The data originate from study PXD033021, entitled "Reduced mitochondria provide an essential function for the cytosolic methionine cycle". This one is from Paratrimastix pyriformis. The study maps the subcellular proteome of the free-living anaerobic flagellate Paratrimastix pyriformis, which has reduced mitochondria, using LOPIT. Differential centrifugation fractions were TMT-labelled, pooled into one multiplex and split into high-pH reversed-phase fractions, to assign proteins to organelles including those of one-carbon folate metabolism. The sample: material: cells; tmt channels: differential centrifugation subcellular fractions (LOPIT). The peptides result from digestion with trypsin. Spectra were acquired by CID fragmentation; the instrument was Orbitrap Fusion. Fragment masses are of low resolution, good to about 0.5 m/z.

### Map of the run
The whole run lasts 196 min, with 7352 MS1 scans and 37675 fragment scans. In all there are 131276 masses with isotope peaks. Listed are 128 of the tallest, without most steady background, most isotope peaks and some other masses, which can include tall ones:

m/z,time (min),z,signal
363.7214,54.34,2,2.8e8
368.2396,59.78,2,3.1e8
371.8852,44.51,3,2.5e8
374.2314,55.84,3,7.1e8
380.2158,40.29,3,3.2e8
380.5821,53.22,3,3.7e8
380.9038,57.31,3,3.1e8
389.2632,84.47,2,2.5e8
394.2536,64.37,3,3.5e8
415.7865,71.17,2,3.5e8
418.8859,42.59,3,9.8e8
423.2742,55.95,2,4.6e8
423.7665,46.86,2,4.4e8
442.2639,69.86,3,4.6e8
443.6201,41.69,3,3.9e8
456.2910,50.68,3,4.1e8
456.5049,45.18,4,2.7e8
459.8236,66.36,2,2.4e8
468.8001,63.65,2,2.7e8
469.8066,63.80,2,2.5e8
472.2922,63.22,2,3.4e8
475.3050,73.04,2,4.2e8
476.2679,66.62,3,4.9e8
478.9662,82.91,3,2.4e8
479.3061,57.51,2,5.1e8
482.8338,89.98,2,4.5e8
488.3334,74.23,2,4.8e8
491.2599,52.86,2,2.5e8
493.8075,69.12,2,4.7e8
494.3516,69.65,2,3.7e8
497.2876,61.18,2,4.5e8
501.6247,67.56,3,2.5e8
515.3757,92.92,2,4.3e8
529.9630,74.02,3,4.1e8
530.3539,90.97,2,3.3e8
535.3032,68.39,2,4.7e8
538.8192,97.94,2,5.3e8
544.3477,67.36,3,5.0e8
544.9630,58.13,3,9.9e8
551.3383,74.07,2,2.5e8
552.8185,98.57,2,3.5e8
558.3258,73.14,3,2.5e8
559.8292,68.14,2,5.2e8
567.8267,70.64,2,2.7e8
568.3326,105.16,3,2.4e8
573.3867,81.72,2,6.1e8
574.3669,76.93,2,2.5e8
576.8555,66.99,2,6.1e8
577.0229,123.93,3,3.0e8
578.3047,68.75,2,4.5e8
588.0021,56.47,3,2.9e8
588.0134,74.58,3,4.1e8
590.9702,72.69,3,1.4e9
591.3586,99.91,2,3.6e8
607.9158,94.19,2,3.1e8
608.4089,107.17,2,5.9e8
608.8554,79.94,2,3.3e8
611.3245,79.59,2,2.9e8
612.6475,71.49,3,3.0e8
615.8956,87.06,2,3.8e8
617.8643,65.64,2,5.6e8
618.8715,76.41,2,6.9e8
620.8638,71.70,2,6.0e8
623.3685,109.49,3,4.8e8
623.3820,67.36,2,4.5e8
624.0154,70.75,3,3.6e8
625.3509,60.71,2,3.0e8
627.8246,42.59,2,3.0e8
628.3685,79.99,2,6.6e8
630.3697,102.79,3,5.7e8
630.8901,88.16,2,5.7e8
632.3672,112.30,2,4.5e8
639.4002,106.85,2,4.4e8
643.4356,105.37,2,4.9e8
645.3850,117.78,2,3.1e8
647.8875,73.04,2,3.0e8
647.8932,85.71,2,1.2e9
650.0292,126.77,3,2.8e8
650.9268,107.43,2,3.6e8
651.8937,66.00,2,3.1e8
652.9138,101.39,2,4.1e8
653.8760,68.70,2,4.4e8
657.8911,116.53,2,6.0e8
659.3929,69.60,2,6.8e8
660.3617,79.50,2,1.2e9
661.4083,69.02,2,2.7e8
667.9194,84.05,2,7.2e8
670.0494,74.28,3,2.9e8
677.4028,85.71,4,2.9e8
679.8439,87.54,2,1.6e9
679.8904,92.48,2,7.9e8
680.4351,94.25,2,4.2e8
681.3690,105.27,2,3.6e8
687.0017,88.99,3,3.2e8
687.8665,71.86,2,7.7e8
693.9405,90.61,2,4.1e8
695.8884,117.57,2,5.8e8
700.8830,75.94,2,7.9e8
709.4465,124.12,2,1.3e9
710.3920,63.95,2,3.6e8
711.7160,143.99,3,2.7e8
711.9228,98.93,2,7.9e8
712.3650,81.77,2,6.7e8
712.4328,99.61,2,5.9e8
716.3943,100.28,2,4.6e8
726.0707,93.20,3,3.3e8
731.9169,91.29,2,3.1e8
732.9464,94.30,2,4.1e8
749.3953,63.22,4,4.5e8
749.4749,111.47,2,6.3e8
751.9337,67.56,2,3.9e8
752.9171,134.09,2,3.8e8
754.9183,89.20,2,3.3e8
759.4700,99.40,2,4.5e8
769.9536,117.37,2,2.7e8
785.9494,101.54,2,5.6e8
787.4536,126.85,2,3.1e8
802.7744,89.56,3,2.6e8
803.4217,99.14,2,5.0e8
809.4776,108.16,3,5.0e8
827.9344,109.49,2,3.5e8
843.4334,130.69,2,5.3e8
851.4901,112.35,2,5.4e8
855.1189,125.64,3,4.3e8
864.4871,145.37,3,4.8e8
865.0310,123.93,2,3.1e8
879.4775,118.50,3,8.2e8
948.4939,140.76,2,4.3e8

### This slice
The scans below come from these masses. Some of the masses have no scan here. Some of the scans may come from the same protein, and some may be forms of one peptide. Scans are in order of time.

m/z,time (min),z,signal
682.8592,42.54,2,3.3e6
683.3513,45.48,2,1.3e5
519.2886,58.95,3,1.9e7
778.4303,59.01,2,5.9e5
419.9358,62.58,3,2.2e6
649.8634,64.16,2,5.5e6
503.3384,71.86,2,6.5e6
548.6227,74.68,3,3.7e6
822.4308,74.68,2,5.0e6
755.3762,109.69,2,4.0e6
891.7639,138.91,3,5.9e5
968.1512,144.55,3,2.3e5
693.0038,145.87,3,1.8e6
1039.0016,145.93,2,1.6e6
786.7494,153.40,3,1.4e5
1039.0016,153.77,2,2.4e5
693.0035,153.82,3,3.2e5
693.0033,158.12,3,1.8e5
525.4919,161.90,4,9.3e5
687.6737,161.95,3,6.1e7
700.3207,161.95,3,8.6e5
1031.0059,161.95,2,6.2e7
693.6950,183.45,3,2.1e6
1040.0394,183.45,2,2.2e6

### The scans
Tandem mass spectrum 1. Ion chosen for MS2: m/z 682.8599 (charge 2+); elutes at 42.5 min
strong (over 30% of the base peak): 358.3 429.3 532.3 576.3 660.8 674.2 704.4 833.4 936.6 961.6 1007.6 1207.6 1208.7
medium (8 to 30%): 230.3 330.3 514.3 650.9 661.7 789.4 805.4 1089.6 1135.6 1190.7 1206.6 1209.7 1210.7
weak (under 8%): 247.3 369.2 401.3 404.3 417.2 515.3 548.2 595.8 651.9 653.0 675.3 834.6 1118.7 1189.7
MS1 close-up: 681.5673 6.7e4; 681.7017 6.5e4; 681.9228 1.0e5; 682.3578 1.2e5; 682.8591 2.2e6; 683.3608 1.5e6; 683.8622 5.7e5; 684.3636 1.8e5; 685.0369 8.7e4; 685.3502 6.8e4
Labelled peaks:
y3 +QTR	404.3
y4 +Q	532.3
y6 +QE	789.4
y7 +F	936.6
y8 +A	1007.6
b1 +(tmt)-Q	358.3
b2 +A	429.3
b3 +F	576.3
b4 +Q	704.4
b5 +E	833.4
b6 +Q	961.6
b7 +Q	1089.6
b8 +T	1190.7
y4-H2O	514.3
a1	330.3
a2	401.3
a3	548.2
a5	805.4
prec-H2O²⁺	674.2
b5+i	834.6
Assignment: (tmt)-QAFQEQQTR
Confidence: firm
Runners-up: -
From: Uncharacterized protein (PAPYR_2357, A0ABQ8UQ68)

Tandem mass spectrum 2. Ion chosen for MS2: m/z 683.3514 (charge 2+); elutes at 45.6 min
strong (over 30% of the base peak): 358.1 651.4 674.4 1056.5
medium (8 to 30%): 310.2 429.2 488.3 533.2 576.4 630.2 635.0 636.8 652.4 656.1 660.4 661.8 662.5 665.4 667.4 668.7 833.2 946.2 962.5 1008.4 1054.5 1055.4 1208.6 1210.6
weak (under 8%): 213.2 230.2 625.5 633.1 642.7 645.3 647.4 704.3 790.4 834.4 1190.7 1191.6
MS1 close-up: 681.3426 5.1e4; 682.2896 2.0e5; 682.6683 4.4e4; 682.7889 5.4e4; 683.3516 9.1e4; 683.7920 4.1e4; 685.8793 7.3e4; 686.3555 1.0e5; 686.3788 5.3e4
Relative to scan 1, the neutral mass is about 0.98 Da heavier. The peaks in common include scan 1's b1, b2, b3, b4 and b5.
Labelled peaks:
y4	533.2
y6 +QE	790.4
y8 +AF	1008.4
b1 +(tmt)-Q	358.1
b2 +A	429.2
b3 +F	576.4
b4 +Q	704.3
b5 +E	833.2
b6 +Q(deam)	962.5
y5-NH3	645.3
prec-H2O²⁺	674.4
b5+i	834.4
Assignment: (tmt)-QAFQEQ(deam)QTR
Confidence: good
Runners-up: (tmt)-QAFQEQQ(deam)TR (speculative)
These differ only in where the modification sits.
From: Uncharacterized protein (PAPYR_2357, A0ABQ8UQ68)

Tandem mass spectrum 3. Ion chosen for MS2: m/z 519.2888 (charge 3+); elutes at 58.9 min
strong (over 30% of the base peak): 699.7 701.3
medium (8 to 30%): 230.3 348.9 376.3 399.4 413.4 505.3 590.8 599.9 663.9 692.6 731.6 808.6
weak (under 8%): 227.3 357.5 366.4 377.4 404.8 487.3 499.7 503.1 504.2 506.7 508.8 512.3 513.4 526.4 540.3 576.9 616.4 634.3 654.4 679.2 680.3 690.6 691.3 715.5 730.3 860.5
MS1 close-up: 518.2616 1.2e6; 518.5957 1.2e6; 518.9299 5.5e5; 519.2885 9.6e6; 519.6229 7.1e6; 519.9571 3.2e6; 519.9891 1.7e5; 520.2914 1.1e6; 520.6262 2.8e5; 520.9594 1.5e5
Labelled peaks:
y1 +K(tmt)	376.3
y2 +E	505.3
y3 +E	634.3
y4 +P	731.6
y4²⁺	366.4
y5 +E	860.5
b2 +(tmt)-FY	540.3
b3²⁺ +R	348.9
b4²⁺ +E	413.4
b6²⁺ +PE	526.4
y2-H2O	487.3
y3-H2O	616.4
a2	512.3
b7²⁺ or y7²⁺	590.8
Assignment: (tmt)-FYREPEEK(tmt)
Confidence: firm
Runners-up: -
From: Small ribosomal subunit protein uS2 (PAPYR_6278, A0ABQ8UFG5)

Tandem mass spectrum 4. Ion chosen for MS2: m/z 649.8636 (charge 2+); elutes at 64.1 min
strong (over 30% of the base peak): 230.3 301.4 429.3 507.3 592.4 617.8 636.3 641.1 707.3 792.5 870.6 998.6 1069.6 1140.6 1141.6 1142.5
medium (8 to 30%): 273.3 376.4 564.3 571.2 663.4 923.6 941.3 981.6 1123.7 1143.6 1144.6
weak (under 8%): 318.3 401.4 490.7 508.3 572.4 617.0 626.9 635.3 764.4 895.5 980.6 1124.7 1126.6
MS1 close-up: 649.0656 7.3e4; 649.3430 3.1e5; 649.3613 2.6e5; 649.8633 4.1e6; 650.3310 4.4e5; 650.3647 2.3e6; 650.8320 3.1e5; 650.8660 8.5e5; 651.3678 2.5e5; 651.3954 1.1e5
Labelled peaks:
y1 +K(tmt)	376.4
y2 +M	507.3
y3 +E	636.3
y4 +A	707.3
y5 +Y	870.6
y6 +Q	998.6
b1 +(tmt)-A	301.4
b2 +Q	429.3
b3 +Y	592.4
b4 +A	663.4
b5 +E	792.5
b6 +M	923.6
y6-H2O	980.6
y6-NH3	981.6
y6-H2O²⁺	490.7
a1	273.3
a2	401.4
a3	564.3
a4	635.3
a5	764.4
a6	895.5
prec-H2O²⁺	641.1
y2+i	508.3
Assignment: (tmt)-AQYAEMK(tmt)
Confidence: firm
Runners-up: -
From: Uncharacterized protein (PAPYR_2357, A0ABQ8UQ68)

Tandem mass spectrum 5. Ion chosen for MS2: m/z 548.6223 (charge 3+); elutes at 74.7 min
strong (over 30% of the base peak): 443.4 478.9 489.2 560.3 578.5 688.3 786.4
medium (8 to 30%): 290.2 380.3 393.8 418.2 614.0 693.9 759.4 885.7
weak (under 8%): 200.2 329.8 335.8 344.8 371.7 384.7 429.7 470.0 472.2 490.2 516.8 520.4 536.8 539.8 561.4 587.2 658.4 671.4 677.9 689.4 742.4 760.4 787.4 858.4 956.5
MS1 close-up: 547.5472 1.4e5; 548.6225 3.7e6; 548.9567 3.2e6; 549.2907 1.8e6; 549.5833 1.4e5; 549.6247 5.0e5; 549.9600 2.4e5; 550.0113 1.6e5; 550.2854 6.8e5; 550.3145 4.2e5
Labelled peaks:
y2 +DR	290.2
y3 +Q	418.2
y4 +A	489.2
y5 +A	560.3
y6 +Q	688.3
y6²⁺	344.8
y7 +A	759.4
y7²⁺	380.3
y8 +V	858.4
y8²⁺	429.7
b3 +(tmt)-ELD	587.2
b4 +A	658.4
b5 +Q	786.4
b5²⁺	393.8
b6 +V	885.7
b6²⁺	443.4
b7 +A	956.5
b7²⁺	478.9
b9²⁺ +QA	578.5
b10²⁺ +A	614.0
b11²⁺ +Q	677.9
y7-NH3	742.4
y4+i	490.2
y5+i	561.4
y6+i	689.4
y7+i	760.4
b5+i	787.4
Assignment: (tmt)-ELDAQVAQAAQDR
Confidence: firm
Runners-up: -
From: Uncharacterized protein (PAPYR_2357, A0ABQ8UQ68)

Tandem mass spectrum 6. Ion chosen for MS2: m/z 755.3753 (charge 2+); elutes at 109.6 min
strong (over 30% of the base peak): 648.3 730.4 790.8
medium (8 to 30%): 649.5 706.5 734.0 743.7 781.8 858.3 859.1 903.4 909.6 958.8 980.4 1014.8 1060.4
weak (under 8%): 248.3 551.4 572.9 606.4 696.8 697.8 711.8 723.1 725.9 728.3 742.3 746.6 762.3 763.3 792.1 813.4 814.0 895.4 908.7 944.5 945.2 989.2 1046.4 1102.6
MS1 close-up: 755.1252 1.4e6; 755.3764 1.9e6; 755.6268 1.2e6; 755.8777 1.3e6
Labelled peaks: no assignments
Assignment: not identified

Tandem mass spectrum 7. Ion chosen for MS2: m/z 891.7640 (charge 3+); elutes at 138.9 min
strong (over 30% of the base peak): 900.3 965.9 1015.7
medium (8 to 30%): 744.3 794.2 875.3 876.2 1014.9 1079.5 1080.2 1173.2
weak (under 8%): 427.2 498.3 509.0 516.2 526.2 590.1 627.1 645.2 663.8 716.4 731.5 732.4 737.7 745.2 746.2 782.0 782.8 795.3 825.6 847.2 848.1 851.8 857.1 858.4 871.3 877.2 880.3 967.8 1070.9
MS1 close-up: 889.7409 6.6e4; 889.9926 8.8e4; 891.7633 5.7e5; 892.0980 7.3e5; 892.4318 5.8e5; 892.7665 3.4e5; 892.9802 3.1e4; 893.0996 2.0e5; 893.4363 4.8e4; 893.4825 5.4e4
Labelled peaks:
y4	731.5
y6²⁺ +RE	509.0
y8²⁺ +FY	663.8
y9²⁺ +F	737.7
y10²⁺ +L	794.2
y11²⁺ +D	851.8
y12²⁺ +P	900.3
y13²⁺ +M	965.9
y14²⁺ +V	1014.9
y15²⁺ +E	1079.5
b4	516.2
b5 +E	645.2
b6 +V	744.3
b7 +M	875.3
b5-H2O	627.1
y4+i	732.4
b6+i	745.2
b7+i	876.2
Assignment: AEEWEVMPDLFFYREPEEK(tmt)
Confidence: firm
Runners-up: -
From: Small ribosomal subunit protein uS2 (PAPYR_6278, A0ABQ8UFG5)

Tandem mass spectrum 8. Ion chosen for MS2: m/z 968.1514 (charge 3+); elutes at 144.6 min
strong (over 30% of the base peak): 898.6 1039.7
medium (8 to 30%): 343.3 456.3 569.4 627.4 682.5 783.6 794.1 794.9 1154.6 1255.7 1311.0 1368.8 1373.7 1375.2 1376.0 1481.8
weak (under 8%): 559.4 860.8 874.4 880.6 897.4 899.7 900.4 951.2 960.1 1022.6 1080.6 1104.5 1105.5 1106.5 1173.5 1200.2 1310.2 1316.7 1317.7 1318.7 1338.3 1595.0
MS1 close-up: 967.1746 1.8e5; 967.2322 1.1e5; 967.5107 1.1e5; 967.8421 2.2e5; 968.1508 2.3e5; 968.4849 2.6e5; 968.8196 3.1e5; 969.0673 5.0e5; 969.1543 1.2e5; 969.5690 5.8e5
Against scan 7, the neutral mass is about 229.16 Da heavier. Recurring here: that scan's y10²⁺ and y12²⁺. Shifted by that mass: scan 7's b5 to 874.4, b7 to 1104.5.
Labelled peaks:
y10²⁺	794.1
y12²⁺ +PD	900.4
b3 +(tmt)-AEE	559.4
b5 +WE	874.4
b7 +VM	1104.5
b9 +PD	1316.7
a8	1173.5
Assignment: (tmt)-AEEWEVMPDLFFYREPEEK(tmt)
Confidence: good
Runners-up: -
From: Small ribosomal subunit protein uS2 (PAPYR_6278, A0ABQ8UFG5)

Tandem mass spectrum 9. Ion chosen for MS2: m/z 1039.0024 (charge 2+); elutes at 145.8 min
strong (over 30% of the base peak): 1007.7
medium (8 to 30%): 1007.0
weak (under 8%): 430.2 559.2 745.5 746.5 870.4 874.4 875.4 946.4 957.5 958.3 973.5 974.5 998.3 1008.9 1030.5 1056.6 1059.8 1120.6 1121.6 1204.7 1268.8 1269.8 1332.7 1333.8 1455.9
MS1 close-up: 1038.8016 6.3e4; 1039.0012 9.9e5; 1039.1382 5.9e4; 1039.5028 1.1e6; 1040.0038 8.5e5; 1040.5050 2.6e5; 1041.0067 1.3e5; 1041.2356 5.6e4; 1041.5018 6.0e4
Labelled peaks:
b2 +(tmt)-AE	430.2
b5 +EWE	874.4
b6 +V	973.5
b7 +M(ox)	1120.6
b5+i	875.4
Assignment: (tmt)-AEEWEVM(ox)PDLFFYR
Confidence: good
Runners-up: -
From: Small ribosomal subunit protein uS2 (PAPYR_6278, A0ABQ8UFG5)

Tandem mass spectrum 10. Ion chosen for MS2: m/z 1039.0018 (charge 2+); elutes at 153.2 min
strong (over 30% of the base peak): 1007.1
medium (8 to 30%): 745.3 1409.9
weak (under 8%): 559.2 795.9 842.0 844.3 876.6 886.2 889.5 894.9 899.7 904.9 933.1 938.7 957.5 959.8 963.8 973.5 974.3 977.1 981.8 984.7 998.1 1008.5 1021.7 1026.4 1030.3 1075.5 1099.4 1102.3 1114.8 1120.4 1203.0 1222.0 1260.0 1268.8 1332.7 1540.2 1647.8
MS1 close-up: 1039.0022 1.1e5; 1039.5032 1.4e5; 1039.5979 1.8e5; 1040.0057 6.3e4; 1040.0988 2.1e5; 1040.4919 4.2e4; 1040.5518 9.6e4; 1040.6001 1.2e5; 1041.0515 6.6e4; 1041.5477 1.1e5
Labelled peaks:
y7	957.5
y12	1647.8
b3 +(tmt)-AEE	559.2
b6 +WEV	973.5
b7 +M(ox)	1120.4
y5 or b4	745.3
Assignment: (tmt)-AEEWEVM(ox)PDLFFYR
Confidence: good
Runners-up: -
From: Small ribosomal subunit protein uS2 (PAPYR_6278, A0ABQ8UFG5)

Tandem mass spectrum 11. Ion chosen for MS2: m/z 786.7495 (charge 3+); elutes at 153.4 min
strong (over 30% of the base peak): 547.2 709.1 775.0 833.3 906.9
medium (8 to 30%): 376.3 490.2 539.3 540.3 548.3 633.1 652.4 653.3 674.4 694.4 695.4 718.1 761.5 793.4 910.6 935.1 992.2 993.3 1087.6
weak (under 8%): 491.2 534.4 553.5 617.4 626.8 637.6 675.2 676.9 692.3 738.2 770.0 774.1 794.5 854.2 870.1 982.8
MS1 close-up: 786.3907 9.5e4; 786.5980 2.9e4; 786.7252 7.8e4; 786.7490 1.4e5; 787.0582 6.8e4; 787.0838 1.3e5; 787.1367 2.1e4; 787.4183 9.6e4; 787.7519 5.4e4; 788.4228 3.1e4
Labelled peaks:
y4	490.2
y5 +G	547.2
y6 +F	694.4
y7 +V	793.4
b15²⁺	833.3
b16²⁺ +F	906.9
b17²⁺ +G	935.1
b12-H2O²⁺	674.4
b13-H2O²⁺	718.1
y10-NH3²⁺ or y10-H2O²⁺	539.3
b11²⁺ or b4	633.1
y4+i	491.2
y5+i	548.3
y6+i	695.4
Assignment: (tmt)-QGAFGSADSITTSLVFGPFAR
Confidence: good
Runners-up: -
From: Sister chromatid cohesion protein DCC1 (PAPYR_3895, A0ABQ8UM11)

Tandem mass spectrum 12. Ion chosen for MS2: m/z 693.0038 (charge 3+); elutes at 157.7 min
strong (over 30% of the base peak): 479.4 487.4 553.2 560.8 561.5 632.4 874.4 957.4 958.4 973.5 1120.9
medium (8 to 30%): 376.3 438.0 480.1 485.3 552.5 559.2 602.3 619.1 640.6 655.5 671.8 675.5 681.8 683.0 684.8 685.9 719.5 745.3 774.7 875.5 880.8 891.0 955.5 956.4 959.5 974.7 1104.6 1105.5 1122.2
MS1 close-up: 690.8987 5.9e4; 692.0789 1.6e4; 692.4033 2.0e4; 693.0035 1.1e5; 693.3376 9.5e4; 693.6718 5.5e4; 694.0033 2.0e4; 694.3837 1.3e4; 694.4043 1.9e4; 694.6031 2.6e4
Same neutral mass as scan 10, at another charge, but 5 min later. Recurring here: that scan's b3, b6 and y7.
Labelled peaks:
y3 +FYR	485.3
y4 +F	632.4
y7 +PDL	957.4
y7²⁺	479.4
y8 +M(ox)	1104.6
y8²⁺	553.2
y9²⁺ +V	602.3
b3 +(tmt)-AEE	559.2
b5 +WE	874.4
b6 +V	973.5
b6²⁺	487.4
b7²⁺ +M(ox)	560.8
b6-H2O	955.5
b4 or y5	745.3
b5+i	875.5
b6+i	974.7
y8+i	1105.5
Assignment: (tmt)-AEEWEVM(ox)PDLFFYR
Confidence: firm
Runners-up: -
From: Small ribosomal subunit protein uS2 (PAPYR_6278, A0ABQ8UFG5)

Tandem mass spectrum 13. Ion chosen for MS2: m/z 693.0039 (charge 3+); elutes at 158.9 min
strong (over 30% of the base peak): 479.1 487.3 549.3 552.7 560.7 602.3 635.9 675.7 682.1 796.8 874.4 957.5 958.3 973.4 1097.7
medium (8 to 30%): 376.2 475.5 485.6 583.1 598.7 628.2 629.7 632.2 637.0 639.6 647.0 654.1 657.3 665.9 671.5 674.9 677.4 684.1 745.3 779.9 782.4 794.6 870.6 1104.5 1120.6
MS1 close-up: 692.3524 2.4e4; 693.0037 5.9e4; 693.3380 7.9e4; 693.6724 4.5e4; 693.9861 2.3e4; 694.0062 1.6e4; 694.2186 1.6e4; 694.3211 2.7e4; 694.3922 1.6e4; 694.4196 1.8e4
The same precursor as scan 12. Shared peaks include scan 12's b5, b6, b7²⁺, y4, y7, y7²⁺, y8 and y9²⁺.
Labelled peaks:
y4	632.2
y7 +PDL	957.5
y7²⁺	479.1
y8 +M(ox)	1104.5
y8²⁺	552.7
y9²⁺ +V	602.3
b5	874.4
b6 +V	973.4
b7²⁺ +M(ox)	560.7
b11²⁺	796.8
b12²⁺ +F	870.6
y5 or b4	745.3
y7+i	958.3
Assignment: (tmt)-AEEWEVM(ox)PDLFFYR
Confidence: good
Runners-up: -
From: Small ribosomal subunit protein uS2 (PAPYR_6278, A0ABQ8UFG5)

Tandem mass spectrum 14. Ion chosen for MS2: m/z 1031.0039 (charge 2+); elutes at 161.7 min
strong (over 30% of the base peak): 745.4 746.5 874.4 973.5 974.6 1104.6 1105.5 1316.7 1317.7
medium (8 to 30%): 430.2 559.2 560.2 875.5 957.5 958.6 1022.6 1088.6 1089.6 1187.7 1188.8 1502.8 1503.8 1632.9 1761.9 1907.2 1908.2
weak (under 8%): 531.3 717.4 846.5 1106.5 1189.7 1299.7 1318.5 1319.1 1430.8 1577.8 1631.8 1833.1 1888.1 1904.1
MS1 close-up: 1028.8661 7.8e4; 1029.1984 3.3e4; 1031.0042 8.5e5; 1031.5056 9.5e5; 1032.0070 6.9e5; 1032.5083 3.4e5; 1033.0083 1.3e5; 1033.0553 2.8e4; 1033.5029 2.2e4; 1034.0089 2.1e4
Against scan 10, this peptide measures about 16.00 Da lighter. Recurring here: that scan's b3, b6 and y7. Shifted by that mass: scan 10's b7 to 1104.6, y12 to 1631.8.
Labelled peaks:
y7	957.5
y8 +M	1088.6
y9 +V	1187.7
y10 +E	1316.7
y11 +W	1502.8
y12 +E	1631.8
b2 +(tmt)-AE	430.2
b3 +E	559.2
b5 +WE	874.4
b6 +V	973.5
b7 +M	1104.6
y10-NH3	1299.7
a3	531.3
a4	717.4
a5	846.5
y5 or b4	745.4
b3+i	560.2
b5+i	875.5
b7+i	1105.5
Assignment: (tmt)-AEEWEVMPDLFFYR
Confidence: firm
Runners-up: -
From: Small ribosomal subunit protein uS2 (PAPYR_6278, A0ABQ8UFG5)

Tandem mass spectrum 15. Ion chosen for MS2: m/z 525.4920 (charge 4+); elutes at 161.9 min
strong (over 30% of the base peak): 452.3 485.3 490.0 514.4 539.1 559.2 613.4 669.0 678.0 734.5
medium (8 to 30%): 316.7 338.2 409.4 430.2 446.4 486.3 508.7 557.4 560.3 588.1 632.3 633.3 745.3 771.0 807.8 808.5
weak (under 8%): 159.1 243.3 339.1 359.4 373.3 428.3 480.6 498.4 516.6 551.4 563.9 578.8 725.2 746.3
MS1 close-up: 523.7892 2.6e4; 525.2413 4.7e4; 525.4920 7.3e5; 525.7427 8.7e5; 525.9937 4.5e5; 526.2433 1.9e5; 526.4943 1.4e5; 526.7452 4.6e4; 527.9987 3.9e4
Compared with scan 13, this peptide measures about 21.95 Da heavier. Shared peaks include scan 13's y4. Shifted by that mass, divided by the ion's charge: that scan's b11²⁺ to 807.8, y8²⁺ to 563.9, y9²⁺ to 613.4.
Labelled peaks:
y2 +YR	338.2
y3 +F	485.3
y3²⁺	243.3
y4 +F	632.3
y4²⁺	316.7
y7²⁺ +PD(ca)L	498.4
y8²⁺ +M	563.9
y9²⁺ +V	613.4
y11²⁺ +WE	771.0
b2 +(tmt)-AE	430.2
b3 +E	559.2
b10²⁺	734.5
b11²⁺ +F	807.8
b10-H2O²⁺	725.2
b9-H2O²⁺ or y10-H2O²⁺	669.0
y10²⁺ or b9²⁺	678.0
b4 or y5	745.3
imm(W)	159.1
y3+i	486.3
b3+i	560.3
y4+i	633.3
Assignment: (tmt)-AEEWEVMPDLFFYR and a calcium ion in place of two protons (+37.947 Da), position not fixed by the fragments
Confidence: good
Runners-up: -
From: Small ribosomal subunit protein uS2 (PAPYR_6278, A0ABQ8UFG5)

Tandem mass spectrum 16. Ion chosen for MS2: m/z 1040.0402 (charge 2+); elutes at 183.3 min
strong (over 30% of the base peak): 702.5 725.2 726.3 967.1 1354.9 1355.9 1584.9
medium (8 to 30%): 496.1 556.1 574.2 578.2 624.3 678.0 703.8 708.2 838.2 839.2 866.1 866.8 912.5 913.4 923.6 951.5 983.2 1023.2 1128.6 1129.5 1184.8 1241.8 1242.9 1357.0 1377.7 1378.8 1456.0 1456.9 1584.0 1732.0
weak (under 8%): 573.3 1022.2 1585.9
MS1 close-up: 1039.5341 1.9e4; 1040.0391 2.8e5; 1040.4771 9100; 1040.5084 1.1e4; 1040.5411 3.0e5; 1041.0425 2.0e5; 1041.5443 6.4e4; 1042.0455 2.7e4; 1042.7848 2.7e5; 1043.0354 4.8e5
Labelled peaks:
y4	496.1
y5 +Q	624.3
y6 +T	725.2
y7 +I	838.2
y8 +L	951.5
y12	1377.7
b3 +(tmt)-TEL	573.3
b4 +E	702.5
b6 +PL	912.5
b8 +SE	1128.6
b9 +L	1241.8
b10 +I	1354.9
b11 +T	1456.0
b12 +Q	1584.0
y15-NH3	1732.0
b8+i	1129.5
Assignment: (tmt)-TELEPLSELITQFNSE
Confidence: firm
Runners-up: -
From: Maintenance of ploidy protein mob1 (PAPYR_6537, A0ABQ8UF37)

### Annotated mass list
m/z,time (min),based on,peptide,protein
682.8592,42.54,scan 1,(tmt)-QAFQEQQTR,Uncharacterized protein (A0ABQ8UQ68)
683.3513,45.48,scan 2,(tmt)-QAFQEQ(deam)QTR (site uncertain),Uncharacterized protein (A0ABQ8UQ68)
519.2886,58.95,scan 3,(tmt)-FYREPEEK(tmt),Small ribosomal subunit protein uS2 (A0ABQ8UFG5)
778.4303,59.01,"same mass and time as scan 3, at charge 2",(tmt)-FYREPEEK(tmt),Small ribosomal subunit protein uS2 (A0ABQ8UFG5)
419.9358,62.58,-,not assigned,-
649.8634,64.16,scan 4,(tmt)-AQYAEMK(tmt),Uncharacterized protein (A0ABQ8UQ68)
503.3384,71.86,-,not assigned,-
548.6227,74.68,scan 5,(tmt)-ELDAQVAQAAQDR,Uncharacterized protein (A0ABQ8UQ68)
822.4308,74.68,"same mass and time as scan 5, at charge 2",(tmt)-ELDAQVAQAAQDR,Uncharacterized protein (A0ABQ8UQ68)
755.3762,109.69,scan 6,not assigned,-
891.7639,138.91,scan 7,AEEWEVMPDLFFYREPEEK(tmt),Small ribosomal subunit protein uS2 (A0ABQ8UFG5)
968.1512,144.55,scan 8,(tmt)-AEEWEVMPDLFFYREPEEK(tmt),Small ribosomal subunit protein uS2 (A0ABQ8UFG5)
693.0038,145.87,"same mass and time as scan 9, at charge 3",(tmt)-AEEWEVM(ox)PDLFFYR,Small ribosomal subunit protein uS2 (A0ABQ8UFG5)
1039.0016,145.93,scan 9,(tmt)-AEEWEVM(ox)PDLFFYR,Small ribosomal subunit protein uS2 (A0ABQ8UFG5)
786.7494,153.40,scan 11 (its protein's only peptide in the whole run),(tmt)-QGAFGSADSITTSLVFGPFAR,Sister chromatid cohesion protein DCC1 (A0ABQ8UM11) (rests on one peptide)
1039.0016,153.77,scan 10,(tmt)-AEEWEVM(ox)PDLFFYR,Small ribosomal subunit protein uS2 (A0ABQ8UFG5)
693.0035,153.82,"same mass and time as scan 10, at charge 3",(tmt)-AEEWEVM(ox)PDLFFYR,Small ribosomal subunit protein uS2 (A0ABQ8UFG5)
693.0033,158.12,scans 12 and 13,(tmt)-AEEWEVM(ox)PDLFFYR,Small ribosomal subunit protein uS2 (A0ABQ8UFG5)
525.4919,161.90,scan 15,"(tmt)-AEEWEVMPDLFFYR plus a calcium ion in place of two protons (+37.947 Da), site not determined",Small ribosomal subunit protein uS2 (A0ABQ8UFG5)
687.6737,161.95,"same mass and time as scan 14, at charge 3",(tmt)-AEEWEVMPDLFFYR,Small ribosomal subunit protein uS2 (A0ABQ8UFG5)
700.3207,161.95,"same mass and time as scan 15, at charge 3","(tmt)-AEEWEVMPDLFFYR plus a calcium ion in place of two protons (+37.947 Da), site not determined",Small ribosomal subunit protein uS2 (A0ABQ8UFG5)
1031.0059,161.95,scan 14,(tmt)-AEEWEVMPDLFFYR,Small ribosomal subunit protein uS2 (A0ABQ8UFG5)
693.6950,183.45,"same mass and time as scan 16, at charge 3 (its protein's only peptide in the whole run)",(tmt)-TELEPLSELITQFNSE,Maintenance of ploidy protein mob1 (A0ABQ8UF37) (rests on one peptide)
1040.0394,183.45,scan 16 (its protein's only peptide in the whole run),(tmt)-TELEPLSELITQFNSE,Maintenance of ploidy protein mob1 (A0ABQ8UF37) (rests on one peptide)

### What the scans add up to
- Scans 1, 2, 4 and 5: 3 peptides of Uncharacterized protein (PAPYR_2357, A0ABQ8UQ68). These scans cover residues 89-97, 221-233 and 340-346 of its 537 residues.
- Scans 3, 7, 8, 9, 10, 12, 13, 14 and 15: 3 peptides of Small ribosomal subunit protein uS2 (PAPYR_6278, A0ABQ8UFG5). These scans cover residues 503-521 of its 589 residues.